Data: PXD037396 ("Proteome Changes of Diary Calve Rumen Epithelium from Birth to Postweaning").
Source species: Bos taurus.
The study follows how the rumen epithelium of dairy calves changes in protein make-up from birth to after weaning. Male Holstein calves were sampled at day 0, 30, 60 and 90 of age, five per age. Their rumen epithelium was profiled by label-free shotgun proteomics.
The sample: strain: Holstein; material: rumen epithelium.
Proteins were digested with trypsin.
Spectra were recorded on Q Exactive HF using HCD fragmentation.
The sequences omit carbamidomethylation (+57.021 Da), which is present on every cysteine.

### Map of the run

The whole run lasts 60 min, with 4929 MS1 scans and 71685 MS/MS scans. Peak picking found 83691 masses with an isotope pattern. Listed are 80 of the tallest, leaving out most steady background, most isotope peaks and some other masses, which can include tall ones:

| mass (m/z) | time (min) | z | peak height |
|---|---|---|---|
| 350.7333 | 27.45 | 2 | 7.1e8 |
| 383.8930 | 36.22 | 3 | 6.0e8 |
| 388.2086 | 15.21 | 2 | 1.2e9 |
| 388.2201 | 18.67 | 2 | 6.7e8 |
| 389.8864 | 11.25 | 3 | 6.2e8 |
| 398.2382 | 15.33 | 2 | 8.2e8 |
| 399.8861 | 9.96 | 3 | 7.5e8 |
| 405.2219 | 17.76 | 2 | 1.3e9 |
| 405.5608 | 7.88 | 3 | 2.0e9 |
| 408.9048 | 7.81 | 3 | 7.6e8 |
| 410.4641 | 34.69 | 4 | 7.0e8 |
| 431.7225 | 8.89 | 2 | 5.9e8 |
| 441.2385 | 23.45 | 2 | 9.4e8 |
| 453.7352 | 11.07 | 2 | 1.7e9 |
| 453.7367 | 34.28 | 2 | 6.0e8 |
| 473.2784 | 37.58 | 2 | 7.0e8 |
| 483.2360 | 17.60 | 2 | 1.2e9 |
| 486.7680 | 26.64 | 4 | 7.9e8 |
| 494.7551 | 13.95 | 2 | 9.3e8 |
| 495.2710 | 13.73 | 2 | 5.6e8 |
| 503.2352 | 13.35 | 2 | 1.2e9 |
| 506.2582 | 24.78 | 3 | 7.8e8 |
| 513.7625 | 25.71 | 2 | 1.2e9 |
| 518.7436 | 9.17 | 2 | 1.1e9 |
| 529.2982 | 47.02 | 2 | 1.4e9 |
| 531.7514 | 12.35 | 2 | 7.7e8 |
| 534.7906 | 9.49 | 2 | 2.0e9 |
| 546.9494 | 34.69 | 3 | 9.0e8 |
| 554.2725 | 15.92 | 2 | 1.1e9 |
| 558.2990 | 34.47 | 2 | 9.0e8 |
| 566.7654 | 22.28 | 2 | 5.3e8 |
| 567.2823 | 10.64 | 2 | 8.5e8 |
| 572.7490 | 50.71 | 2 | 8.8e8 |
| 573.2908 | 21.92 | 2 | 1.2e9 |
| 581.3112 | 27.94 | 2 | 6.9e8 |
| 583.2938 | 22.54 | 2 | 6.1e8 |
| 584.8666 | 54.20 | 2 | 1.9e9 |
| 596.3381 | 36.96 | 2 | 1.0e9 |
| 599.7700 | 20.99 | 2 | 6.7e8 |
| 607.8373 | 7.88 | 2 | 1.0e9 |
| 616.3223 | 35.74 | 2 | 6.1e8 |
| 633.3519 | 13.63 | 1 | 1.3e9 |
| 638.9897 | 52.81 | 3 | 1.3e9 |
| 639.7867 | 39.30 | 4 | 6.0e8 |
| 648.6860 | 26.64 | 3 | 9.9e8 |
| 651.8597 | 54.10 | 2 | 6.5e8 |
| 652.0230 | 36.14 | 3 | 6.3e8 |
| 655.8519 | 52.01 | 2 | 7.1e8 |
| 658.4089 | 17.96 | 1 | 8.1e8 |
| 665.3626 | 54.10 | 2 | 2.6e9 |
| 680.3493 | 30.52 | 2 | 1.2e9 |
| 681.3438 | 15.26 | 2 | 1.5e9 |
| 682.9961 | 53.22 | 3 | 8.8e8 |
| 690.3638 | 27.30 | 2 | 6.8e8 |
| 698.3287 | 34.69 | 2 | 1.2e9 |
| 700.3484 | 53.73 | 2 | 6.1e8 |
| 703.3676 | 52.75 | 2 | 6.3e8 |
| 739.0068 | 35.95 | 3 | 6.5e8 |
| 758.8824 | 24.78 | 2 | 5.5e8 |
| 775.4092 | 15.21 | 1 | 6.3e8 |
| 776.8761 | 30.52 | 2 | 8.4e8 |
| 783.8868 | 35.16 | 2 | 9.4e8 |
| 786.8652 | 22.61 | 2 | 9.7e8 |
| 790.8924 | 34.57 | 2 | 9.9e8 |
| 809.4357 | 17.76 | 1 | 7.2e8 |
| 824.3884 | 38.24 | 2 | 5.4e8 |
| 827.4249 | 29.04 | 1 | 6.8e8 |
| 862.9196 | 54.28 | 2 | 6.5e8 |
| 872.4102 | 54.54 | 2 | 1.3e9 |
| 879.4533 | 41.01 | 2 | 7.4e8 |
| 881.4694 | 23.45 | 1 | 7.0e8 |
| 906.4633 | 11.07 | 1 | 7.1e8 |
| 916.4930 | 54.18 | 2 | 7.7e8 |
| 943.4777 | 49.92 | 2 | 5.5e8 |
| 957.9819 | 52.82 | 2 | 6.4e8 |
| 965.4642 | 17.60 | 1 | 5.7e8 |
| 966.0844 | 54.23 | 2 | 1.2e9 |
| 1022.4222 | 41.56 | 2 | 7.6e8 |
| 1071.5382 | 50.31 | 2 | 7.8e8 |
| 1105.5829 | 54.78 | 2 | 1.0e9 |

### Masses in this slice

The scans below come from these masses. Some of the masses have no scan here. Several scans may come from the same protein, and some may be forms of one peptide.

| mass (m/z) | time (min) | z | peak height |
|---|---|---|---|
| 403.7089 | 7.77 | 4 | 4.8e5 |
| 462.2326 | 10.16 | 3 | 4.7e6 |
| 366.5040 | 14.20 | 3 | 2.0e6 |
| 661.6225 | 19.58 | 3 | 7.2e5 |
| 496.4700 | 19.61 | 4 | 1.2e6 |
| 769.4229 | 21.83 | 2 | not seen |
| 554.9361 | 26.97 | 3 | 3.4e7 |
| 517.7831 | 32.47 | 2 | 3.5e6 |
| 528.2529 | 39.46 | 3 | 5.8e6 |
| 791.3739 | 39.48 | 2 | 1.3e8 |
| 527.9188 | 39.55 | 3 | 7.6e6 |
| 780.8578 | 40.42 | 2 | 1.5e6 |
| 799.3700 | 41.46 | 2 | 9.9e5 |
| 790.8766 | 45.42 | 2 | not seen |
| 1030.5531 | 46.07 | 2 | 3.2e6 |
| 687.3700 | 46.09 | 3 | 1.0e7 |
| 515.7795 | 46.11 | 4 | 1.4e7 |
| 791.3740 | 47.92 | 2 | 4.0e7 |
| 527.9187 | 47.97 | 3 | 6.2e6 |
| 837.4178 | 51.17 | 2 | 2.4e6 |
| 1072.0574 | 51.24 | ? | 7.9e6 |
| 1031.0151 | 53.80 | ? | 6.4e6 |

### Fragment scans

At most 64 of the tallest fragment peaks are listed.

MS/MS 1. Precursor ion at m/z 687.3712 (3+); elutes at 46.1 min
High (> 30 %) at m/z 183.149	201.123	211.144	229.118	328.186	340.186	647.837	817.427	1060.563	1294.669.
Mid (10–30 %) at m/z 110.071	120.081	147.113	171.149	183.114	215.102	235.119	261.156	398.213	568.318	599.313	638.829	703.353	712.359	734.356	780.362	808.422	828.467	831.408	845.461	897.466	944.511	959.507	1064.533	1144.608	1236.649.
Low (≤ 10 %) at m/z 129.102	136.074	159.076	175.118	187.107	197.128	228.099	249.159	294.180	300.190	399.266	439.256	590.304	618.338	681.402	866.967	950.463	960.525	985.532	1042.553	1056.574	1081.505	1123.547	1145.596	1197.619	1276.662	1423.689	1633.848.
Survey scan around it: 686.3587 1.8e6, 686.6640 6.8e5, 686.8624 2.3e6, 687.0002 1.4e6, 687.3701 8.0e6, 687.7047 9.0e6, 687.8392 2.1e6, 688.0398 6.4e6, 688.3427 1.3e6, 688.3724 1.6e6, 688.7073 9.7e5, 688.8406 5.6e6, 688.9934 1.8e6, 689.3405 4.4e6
Assigned peaks: y1 (147.113), y3 (261.156), y4 (398.213), y6 (568.318), y7 (681.402), y8 (828.467), y9 (959.507), y10 (1060.563), y11 (1197.619), y11(2+) (599.313), y12 (1294.669), y12(2+) (647.837), y13(2+) (712.359), y15 (1633.848), y15(2+) (817.427), y16(2+) (866.967), b2 (229.118), b3 (328.186), y1-H2O (129.102), y2-NH3 (187.107), y10-H2O (1042.553), y11-H2O(2+) (590.304), y12-H2O (1276.662), y12-H2O(2+) (638.829), y13-H2O(2+) (703.353), y15-H2O(2+) (808.422), a2 (201.123), a3 (300.190), internal PI-CO (183.149), internal VP (197.128), internal PI (211.144), internal DV (215.102), internal PH (235.119), internal PIE (340.186), internal VPIE (439.256), H immonium (110.071), F immonium (120.081)
Call: IDVVPIEPHTMFLGIHGGK (99%)

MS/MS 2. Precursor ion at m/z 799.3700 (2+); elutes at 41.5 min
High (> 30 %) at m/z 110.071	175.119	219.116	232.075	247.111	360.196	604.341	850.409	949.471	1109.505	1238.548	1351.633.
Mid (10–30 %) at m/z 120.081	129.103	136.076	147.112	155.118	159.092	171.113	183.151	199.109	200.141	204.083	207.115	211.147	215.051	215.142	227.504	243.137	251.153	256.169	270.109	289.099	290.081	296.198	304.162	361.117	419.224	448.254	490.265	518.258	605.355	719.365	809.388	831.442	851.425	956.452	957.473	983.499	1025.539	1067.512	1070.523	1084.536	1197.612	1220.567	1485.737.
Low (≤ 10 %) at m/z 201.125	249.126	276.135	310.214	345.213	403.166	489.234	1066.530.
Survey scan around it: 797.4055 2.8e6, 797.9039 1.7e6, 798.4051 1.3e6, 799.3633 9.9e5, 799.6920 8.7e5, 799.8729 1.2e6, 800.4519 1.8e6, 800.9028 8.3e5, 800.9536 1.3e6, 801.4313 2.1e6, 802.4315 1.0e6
Assigned peaks: y1 (175.119), y4 (448.254), y6 (604.341), y7 (719.365), y8 (850.409), y9 (949.471), y10 (1109.505), y11 (1238.548), y12 (1351.633), b2 (247.111), b3 (360.196), b4 (489.234), b3-CH4SO (296.198), a2 (219.116), internal VT (201.125), internal EC (290.081), internal LEC (403.166)
Call: M[+15.9949]VLECVMN[+0.9840]GVTATR (99%)

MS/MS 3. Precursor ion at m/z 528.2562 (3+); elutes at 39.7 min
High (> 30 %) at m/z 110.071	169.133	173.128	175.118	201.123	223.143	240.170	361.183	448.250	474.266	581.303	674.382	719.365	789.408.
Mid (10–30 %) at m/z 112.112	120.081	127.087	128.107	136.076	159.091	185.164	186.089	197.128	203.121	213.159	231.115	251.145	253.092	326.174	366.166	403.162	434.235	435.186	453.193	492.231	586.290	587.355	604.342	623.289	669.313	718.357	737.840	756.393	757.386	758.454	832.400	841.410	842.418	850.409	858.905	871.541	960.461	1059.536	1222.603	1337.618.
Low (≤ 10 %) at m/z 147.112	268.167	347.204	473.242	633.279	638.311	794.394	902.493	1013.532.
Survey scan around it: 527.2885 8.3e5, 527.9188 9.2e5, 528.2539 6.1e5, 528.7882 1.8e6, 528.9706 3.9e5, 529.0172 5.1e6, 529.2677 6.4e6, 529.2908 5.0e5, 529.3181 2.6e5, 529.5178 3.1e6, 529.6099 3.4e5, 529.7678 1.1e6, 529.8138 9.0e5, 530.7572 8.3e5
Assigned peaks: y1 (175.118), y3 (347.204), y4 (448.250), y6 (604.342), y7 (719.365), y8 (850.409), b2 (231.115), b4 (473.242), b5 (633.279), y8-H2O (832.400), a2 (203.121)
Call: MVLECVMN[+0.9840]GVTATR selected as M+1 (90%)

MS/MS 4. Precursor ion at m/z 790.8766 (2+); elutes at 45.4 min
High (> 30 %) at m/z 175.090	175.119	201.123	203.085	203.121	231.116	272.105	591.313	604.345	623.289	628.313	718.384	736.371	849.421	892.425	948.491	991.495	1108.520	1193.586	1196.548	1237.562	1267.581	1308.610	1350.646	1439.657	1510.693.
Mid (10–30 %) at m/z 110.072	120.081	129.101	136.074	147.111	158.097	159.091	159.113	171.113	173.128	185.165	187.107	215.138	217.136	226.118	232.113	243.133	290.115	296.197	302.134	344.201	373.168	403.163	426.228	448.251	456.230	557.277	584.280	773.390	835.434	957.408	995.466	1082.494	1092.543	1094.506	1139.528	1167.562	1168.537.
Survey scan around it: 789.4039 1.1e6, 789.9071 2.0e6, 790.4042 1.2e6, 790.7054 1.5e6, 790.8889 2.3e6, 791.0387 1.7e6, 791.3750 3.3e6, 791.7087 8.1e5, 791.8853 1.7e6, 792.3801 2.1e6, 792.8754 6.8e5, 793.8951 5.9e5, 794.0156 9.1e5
Compared with scan 2, the neutral mass is about 16.99 Da lighter. The peaks in common include scan 2's y1, y4 and y6.
Assigned peaks: y1 (175.119), y4 (448.251), y6 (604.345), y7 (718.384), y8 (849.421), y9 (948.491), y10 (1108.520), y11 (1237.562), y12 (1350.646), b2 (231.116), b3 (344.201), a2 (203.121), internal LEC (403.163)
Call: MVLECVMNGVTATR (90%)
Likely interfering peptide: MASVGLSDVAMDTTVTYATSHGR, charge 3, m/z 790.71; its peaks: b2 (203.085), b3 (290.115), y4 (456.230), y5 (557.277), y6 (628.313), y8 (892.425), y9 (991.495), y10 (1092.543), y11 (1193.586), y12 (1308.610), y13 (1439.657), y14 (1510.693)

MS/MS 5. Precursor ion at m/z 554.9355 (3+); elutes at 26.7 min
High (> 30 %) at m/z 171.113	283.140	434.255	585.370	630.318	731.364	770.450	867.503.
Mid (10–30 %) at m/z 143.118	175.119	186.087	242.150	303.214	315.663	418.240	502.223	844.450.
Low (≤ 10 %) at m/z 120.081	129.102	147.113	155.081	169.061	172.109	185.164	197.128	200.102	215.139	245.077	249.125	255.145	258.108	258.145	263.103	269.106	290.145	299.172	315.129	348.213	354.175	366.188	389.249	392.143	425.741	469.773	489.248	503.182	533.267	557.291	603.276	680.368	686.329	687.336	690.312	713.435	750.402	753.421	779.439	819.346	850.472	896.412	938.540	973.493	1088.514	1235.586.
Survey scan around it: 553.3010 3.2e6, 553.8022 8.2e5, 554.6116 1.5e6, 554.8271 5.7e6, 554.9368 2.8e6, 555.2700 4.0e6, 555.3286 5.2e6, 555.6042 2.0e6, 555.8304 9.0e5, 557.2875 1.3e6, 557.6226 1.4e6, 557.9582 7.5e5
Assigned peaks: y1 (147.113), y2 (303.214), y3 (418.240), y4 (533.267), y5 (630.318), y5(2+) (315.663), y6 (731.364), y6(2+) (366.188), y7 (844.450), y8 (973.493), y9 (1088.514), y10 (1235.586), b2 (171.113), b3 (299.172), b6 (690.312), b7 (819.346), y1-H2O (129.102), a2 (143.118), internal GQE (315.129), internal EFD (392.143), F immonium (120.081)
Call: LGQEFDEITPDDRK (99%)

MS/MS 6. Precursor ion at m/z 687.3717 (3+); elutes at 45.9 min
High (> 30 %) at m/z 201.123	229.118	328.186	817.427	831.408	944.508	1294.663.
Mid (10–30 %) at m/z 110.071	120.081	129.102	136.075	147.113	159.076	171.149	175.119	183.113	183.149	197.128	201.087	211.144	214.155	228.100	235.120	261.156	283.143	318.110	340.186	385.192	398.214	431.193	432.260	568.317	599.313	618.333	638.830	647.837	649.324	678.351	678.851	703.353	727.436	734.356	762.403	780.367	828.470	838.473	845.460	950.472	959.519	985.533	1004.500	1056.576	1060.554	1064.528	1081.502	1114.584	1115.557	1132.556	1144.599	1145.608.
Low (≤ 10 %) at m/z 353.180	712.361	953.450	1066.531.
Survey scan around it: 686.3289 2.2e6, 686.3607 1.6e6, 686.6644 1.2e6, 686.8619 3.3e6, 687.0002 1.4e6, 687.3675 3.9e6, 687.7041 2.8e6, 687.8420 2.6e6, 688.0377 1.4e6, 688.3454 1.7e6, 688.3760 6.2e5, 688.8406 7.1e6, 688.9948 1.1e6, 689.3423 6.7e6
Same precursor as scan 1 and at about the same time. Recurring here: scan 1's y8, y9, y10, y11(2+), y12, y12(2+), y13(2+) and y15(2+).
Assigned peaks: y1 (147.113), y3 (261.156), y4 (398.214), y6 (568.317), y8 (828.470), y9 (959.519), y10 (1060.554), y11(2+) (599.313), y12 (1294.663), y12(2+) (647.837), y13(2+) (712.361), y15(2+) (817.427), b2 (229.118), b3 (328.186), y1-H2O (129.102), y12-H2O(2+) (638.830), y13-H2O(2+) (703.353), a2 (201.123), internal PIE (340.186), H immonium (110.071), F immonium (120.081)
Call: IDVVPIEPHTMFLGIHGGK (99%)

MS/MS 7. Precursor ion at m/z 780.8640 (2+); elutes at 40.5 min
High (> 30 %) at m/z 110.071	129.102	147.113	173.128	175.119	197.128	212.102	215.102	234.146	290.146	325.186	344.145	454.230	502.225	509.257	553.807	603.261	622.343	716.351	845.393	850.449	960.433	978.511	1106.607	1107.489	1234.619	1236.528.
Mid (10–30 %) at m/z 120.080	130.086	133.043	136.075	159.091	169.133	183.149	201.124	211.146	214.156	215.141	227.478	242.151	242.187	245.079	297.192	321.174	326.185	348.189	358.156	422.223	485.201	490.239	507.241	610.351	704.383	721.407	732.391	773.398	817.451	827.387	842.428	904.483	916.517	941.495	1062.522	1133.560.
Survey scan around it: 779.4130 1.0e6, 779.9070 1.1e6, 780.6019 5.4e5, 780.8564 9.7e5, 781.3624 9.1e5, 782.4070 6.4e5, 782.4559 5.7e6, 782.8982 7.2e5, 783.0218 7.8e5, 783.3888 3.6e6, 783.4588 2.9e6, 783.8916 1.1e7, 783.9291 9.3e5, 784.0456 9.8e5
Assigned peaks: y1 (175.119), y2 (290.146), y4 (502.225), y5 (603.261), y6 (716.351), y7 (845.393), y8 (960.433), y9 (1107.489), y10 (1236.528), b2 (197.128), b3 (325.186), b4 (454.230), y4-NH3 (485.201), y7-H2O (827.387), a2 (169.133), a3 (297.192), F immonium (120.080)
Call: [+26.0157]-LGQEFDEITPDDR (90%)

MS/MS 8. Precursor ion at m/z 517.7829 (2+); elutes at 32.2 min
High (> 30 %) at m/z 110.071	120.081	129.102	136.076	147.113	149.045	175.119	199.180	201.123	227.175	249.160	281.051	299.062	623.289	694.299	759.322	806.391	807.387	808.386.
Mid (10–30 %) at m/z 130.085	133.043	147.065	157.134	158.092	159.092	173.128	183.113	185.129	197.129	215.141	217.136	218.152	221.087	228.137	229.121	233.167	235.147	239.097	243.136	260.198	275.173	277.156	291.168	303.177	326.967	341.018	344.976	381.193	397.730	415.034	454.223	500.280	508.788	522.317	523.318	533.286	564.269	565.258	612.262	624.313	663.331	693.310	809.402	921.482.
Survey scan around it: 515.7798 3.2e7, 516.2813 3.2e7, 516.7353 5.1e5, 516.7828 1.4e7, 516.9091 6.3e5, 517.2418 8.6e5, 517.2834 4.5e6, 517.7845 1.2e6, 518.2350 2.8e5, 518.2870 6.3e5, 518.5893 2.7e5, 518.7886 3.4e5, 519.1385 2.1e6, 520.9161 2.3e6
Assigned peaks: y1 (147.113), y2 (218.152), y3 (275.173), y9 (921.482), b2 (243.136), y1-H2O (129.102), y1-NH3 (130.085), y2-NH3 (201.123), y5-H2O(2+) (229.121), a2 (215.141), F immonium (120.081)
Call: IEFAVAEGAK (55%); LESALCTLK (10%)
Another sequence also explains some of the peaks.

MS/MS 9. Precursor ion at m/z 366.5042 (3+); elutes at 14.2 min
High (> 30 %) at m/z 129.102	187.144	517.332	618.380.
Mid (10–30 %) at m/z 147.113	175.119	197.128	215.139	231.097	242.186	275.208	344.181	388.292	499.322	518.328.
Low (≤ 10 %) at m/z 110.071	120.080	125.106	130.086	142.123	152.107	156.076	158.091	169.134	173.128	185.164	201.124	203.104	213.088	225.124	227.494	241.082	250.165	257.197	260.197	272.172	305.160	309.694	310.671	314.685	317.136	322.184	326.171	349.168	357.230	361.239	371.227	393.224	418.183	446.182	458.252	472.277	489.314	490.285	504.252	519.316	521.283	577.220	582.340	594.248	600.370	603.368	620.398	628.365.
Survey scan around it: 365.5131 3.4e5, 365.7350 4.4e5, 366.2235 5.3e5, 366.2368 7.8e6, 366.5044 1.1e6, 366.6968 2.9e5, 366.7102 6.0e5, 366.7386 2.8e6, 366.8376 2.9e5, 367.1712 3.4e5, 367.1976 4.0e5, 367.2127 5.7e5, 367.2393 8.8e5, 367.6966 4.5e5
Assigned peaks: y1 (175.119), y2 (322.184), y3 (393.224), y4 (521.283), b2 (317.136), b3 (446.182), b4 (577.220), y1-NH3 (158.091), y2-NH3 (305.160), y4-NH3 (504.252), a3 (418.183), F immonium (120.080)
Call: RCEMQAFR (90%)

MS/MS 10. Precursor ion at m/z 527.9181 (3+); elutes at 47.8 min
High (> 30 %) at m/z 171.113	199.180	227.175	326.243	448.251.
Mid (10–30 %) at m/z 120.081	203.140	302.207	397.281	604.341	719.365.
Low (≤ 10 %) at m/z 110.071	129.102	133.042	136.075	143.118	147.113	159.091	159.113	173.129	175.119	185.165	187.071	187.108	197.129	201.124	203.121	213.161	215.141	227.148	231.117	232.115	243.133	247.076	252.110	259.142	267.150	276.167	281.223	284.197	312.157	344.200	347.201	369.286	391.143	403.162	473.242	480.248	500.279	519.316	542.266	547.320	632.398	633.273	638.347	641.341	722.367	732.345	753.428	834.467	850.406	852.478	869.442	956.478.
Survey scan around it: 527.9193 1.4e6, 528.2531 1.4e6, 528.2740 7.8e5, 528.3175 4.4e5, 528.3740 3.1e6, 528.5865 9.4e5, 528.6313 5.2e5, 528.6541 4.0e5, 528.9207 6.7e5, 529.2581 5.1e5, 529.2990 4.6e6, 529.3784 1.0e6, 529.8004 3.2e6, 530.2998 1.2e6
Relative to scan 4, the neutral mass is about 0.99 Da heavier. Shared peaks include scan 4's b2, b3, y1, y4 and y6. Shifted by that mass: scan 4's y7 to 719.365, y8 to 850.406.
Assigned peaks: y1 (175.119), y2 (276.167), y3 (347.201), y4 (448.251), y5 (547.320), y6 (604.341), y7 (719.365), y8 (850.406), b2 (231.117), b3 (344.200), b4 (473.242), b5 (633.273), b6 (732.345), y2-NH3 (259.142), a2 (203.121), internal CVM (391.143), internal LEC (403.162), C(cam) immonium (133.042)
Call: MVLECVMN[+0.9840]GVTATR (99%)

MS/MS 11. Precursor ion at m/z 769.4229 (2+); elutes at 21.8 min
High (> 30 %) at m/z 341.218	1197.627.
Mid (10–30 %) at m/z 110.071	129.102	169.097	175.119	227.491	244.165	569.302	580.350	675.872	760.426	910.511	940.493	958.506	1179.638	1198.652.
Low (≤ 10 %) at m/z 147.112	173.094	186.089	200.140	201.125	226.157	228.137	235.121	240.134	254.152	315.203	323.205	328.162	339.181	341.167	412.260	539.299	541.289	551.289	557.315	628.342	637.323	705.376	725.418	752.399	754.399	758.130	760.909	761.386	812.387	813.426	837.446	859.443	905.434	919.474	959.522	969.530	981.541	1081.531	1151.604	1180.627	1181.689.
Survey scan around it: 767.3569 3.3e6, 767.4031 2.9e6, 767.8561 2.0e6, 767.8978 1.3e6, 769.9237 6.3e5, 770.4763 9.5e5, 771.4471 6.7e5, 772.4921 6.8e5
Assigned peaks: y1 (147.112), y2 (244.165), y3 (341.218), y4 (412.260), y6 (580.350), y10 (910.511), y11 (981.541), y15(2+) (705.376), b2 (226.157), b5 (557.315), b6 (628.342), b9 (859.443), b10 (958.506), b13 (1197.627), y1-H2O (129.102), b3-H2O (339.181), b5-H2O (539.299), b8-H2O (754.399), b10-H2O (940.493), b13-H2O (1179.638), b13-NH3 (1180.627), precursor-H2O(2+) (760.426), precursor-NH3(2+) (760.909), internal PA (169.097), internal SL (201.125), internal PAA (240.134)
Call: KPMSLASGSVPAAPPK (99%)

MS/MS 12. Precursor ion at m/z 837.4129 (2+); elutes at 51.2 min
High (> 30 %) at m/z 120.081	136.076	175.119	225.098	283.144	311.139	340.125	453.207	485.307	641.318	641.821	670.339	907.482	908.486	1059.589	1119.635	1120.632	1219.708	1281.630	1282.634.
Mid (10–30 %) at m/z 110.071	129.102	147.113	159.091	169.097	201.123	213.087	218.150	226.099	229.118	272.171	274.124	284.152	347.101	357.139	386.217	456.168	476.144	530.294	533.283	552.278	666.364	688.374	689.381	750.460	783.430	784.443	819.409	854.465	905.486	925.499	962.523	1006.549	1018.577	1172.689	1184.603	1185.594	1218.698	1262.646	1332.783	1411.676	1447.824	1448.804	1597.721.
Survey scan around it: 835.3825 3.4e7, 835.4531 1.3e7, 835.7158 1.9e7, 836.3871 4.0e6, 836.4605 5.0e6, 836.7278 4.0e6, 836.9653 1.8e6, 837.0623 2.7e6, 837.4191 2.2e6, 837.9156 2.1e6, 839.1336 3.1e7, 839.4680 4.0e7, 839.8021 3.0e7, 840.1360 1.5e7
Assigned peaks: y1 (147.113), y8 (905.486), y9 (1018.577), b2 (311.139), y1-H2O (129.102), a2 (283.144), F immonium (120.081), Y immonium (136.076)
Call: FYSEELSALQKACK (90%)

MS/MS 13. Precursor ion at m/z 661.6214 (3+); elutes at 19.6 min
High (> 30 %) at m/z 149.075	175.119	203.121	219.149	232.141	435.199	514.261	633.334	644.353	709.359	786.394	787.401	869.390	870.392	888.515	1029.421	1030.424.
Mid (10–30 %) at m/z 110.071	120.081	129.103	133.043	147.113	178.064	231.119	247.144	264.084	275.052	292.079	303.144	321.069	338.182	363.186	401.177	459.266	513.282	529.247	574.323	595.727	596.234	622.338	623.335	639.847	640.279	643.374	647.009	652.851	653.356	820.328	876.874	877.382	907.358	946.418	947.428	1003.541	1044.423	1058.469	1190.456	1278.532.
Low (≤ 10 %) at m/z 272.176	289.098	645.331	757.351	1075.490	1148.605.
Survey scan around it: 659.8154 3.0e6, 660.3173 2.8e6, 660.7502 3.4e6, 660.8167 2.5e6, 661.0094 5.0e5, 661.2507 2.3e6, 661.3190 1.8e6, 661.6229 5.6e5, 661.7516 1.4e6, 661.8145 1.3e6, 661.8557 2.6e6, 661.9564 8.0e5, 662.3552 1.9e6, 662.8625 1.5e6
Assigned peaks: y1 (175.119), y6 (820.328), y7 (907.358), y8 (1044.423), y10 (1278.532), y14(2+) (876.874), b2 (231.119), a2 (203.121), H immonium (110.071), y14(2+)+i (877.382)
Call: MVLTEMPHHSEEEEER (90%)
Likely interfering peptide: MCCCSYNIGR, charge 2, m/z 660.75; its peaks: y2 (232.141), b2 (292.079), y4 (459.266), y6 (709.359), y7 (869.390), y8 (1029.421)

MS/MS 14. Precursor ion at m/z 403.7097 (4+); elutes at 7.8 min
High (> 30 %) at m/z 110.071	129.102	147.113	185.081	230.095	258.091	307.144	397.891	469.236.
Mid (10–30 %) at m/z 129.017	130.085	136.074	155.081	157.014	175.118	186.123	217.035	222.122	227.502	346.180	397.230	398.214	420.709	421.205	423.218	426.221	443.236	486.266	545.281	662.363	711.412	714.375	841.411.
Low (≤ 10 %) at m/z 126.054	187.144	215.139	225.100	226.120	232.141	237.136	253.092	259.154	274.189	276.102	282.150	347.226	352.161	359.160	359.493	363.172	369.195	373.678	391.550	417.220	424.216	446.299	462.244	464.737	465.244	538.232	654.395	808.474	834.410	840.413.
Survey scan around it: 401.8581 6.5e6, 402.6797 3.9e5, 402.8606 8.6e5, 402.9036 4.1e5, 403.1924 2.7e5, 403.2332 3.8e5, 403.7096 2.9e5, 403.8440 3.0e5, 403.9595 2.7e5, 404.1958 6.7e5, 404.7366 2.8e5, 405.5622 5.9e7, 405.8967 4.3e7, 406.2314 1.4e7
Assigned peaks: y1 (175.118), y2 (232.141), y4 (346.180), y5 (443.236), y5(2+) (222.122), y8 (840.413), y8(2+) (420.709), y9(2+) (469.236), b4-NH3 (424.216), H immonium (110.071), Y immonium (136.074)
Call: KQPSHPPPYHPGGGR (90%)

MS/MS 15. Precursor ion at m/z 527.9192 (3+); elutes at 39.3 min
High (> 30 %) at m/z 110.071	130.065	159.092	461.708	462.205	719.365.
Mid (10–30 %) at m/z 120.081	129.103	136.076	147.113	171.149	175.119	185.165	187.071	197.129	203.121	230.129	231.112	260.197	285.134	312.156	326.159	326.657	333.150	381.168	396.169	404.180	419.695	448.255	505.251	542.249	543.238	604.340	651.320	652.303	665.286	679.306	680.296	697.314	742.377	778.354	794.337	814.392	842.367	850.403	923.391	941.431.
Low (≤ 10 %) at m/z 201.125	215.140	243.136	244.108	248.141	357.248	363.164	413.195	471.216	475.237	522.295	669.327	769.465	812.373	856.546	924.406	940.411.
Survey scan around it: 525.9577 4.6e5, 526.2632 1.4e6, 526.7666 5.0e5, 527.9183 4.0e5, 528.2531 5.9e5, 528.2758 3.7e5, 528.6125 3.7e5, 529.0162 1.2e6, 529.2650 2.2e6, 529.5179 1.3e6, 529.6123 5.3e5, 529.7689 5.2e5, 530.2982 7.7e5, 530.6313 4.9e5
The same precursor as scan 10, but 8 min earlier. Shared peaks include that scan's b2, y1, y4, y6, y7 and y8.
Assigned peaks: y1 (175.119), y4 (448.255), y6 (604.340), y7 (719.365), y8 (850.403), y9(2+) (475.237), b2 (231.112), a2 (203.121)
Call: MVLECVMN[+0.9840]GVTATR (90%)

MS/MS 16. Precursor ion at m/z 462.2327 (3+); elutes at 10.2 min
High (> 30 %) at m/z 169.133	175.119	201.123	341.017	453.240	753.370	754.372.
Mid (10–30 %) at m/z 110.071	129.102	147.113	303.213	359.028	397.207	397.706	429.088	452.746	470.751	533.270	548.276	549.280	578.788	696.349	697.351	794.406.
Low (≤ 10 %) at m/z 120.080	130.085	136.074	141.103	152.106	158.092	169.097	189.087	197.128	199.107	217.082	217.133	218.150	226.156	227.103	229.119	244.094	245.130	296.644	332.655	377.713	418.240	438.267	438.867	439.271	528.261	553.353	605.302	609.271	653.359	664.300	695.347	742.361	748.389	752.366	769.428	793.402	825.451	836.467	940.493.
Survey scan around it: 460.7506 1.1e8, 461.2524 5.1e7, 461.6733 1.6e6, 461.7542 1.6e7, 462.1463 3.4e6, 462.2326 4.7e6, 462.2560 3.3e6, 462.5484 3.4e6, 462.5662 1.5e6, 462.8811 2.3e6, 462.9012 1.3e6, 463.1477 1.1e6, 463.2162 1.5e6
Assigned peaks: y1 (175.119), y2 (303.213), y4 (553.353), y6 (769.428), y8 (940.493), y8(2+) (470.751), y9(2+) (528.261), y10(2+) (578.788), b2 (229.119), y1-NH3 (158.092), a2 (201.123), H immonium (110.071)
Call: DITDGNSEHLKR (95%)

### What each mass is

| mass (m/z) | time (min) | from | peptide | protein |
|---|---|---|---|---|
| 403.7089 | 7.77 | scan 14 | KQPSHPPPYHPGGGR | DYSF |
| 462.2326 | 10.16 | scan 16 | DITDGNSEHLKR | LMAN2 |
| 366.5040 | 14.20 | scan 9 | RCEMQAFR | IL1RN |
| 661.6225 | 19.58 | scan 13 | MVLTEMPHHSEEEEER | GCN1 |
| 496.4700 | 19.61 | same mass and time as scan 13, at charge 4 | MVLTEMPHHSEEEEER | GCN1 |
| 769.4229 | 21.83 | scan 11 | KPMSLASGSVPAAPPK | MAP4 |
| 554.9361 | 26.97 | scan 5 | LGQEFDEITPDDRK | FABP4 |
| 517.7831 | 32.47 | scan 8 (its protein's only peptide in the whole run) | IEFAVAEGAK (uncertain) | PKN2, if the peptide is right (rests on one peptide) |
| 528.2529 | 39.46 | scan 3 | MVLECVMN[+0.9840]GVTATR selected as M+1 | FABP4 |
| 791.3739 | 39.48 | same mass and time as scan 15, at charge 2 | MVLECVMN[+0.9840]GVTATR | FABP4 |
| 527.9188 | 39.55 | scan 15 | MVLECVMN[+0.9840]GVTATR | FABP4 |
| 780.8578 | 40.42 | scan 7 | [+26.0157]-LGQEFDEITPDDR | FABP4 |
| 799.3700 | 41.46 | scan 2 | M[+15.9949]VLECVMN[+0.9840]GVTATR | FABP4 |
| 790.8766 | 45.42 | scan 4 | MVLECVMNGVTATR | FABP4 |
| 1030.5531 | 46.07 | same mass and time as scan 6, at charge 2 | IDVVPIEPHTMFLGIHGGK | IL1RN |
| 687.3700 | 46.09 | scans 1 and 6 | IDVVPIEPHTMFLGIHGGK | IL1RN |
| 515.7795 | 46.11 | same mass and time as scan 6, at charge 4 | IDVVPIEPHTMFLGIHGGK | IL1RN |
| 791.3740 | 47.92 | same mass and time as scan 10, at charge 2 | MVLECVMN[+0.9840]GVTATR | FABP4 |
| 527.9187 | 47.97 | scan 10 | MVLECVMN[+0.9840]GVTATR | FABP4 |
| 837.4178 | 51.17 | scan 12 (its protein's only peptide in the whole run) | FYSEELSALQKACK | EF-hand calcium binding domain 13 (A0AAA9T2M4) (rests on one peptide) |
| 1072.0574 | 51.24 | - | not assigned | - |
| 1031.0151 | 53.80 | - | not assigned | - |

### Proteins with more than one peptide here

- Scans 1, 6 and 9: 2 peptides of Interleukin-1 receptor antagonist protein (IL1RN, O77482). These scans cover residues 30-37 and 69-87 of its 174 residues.
- Scans 2, 3, 4, 5, 7, 10 and 15: 3 peptides of Fatty acid-binding protein, adipocyte (FABP4, P48035). These scans cover residues 67-80 and 114-127 of its 132 residues.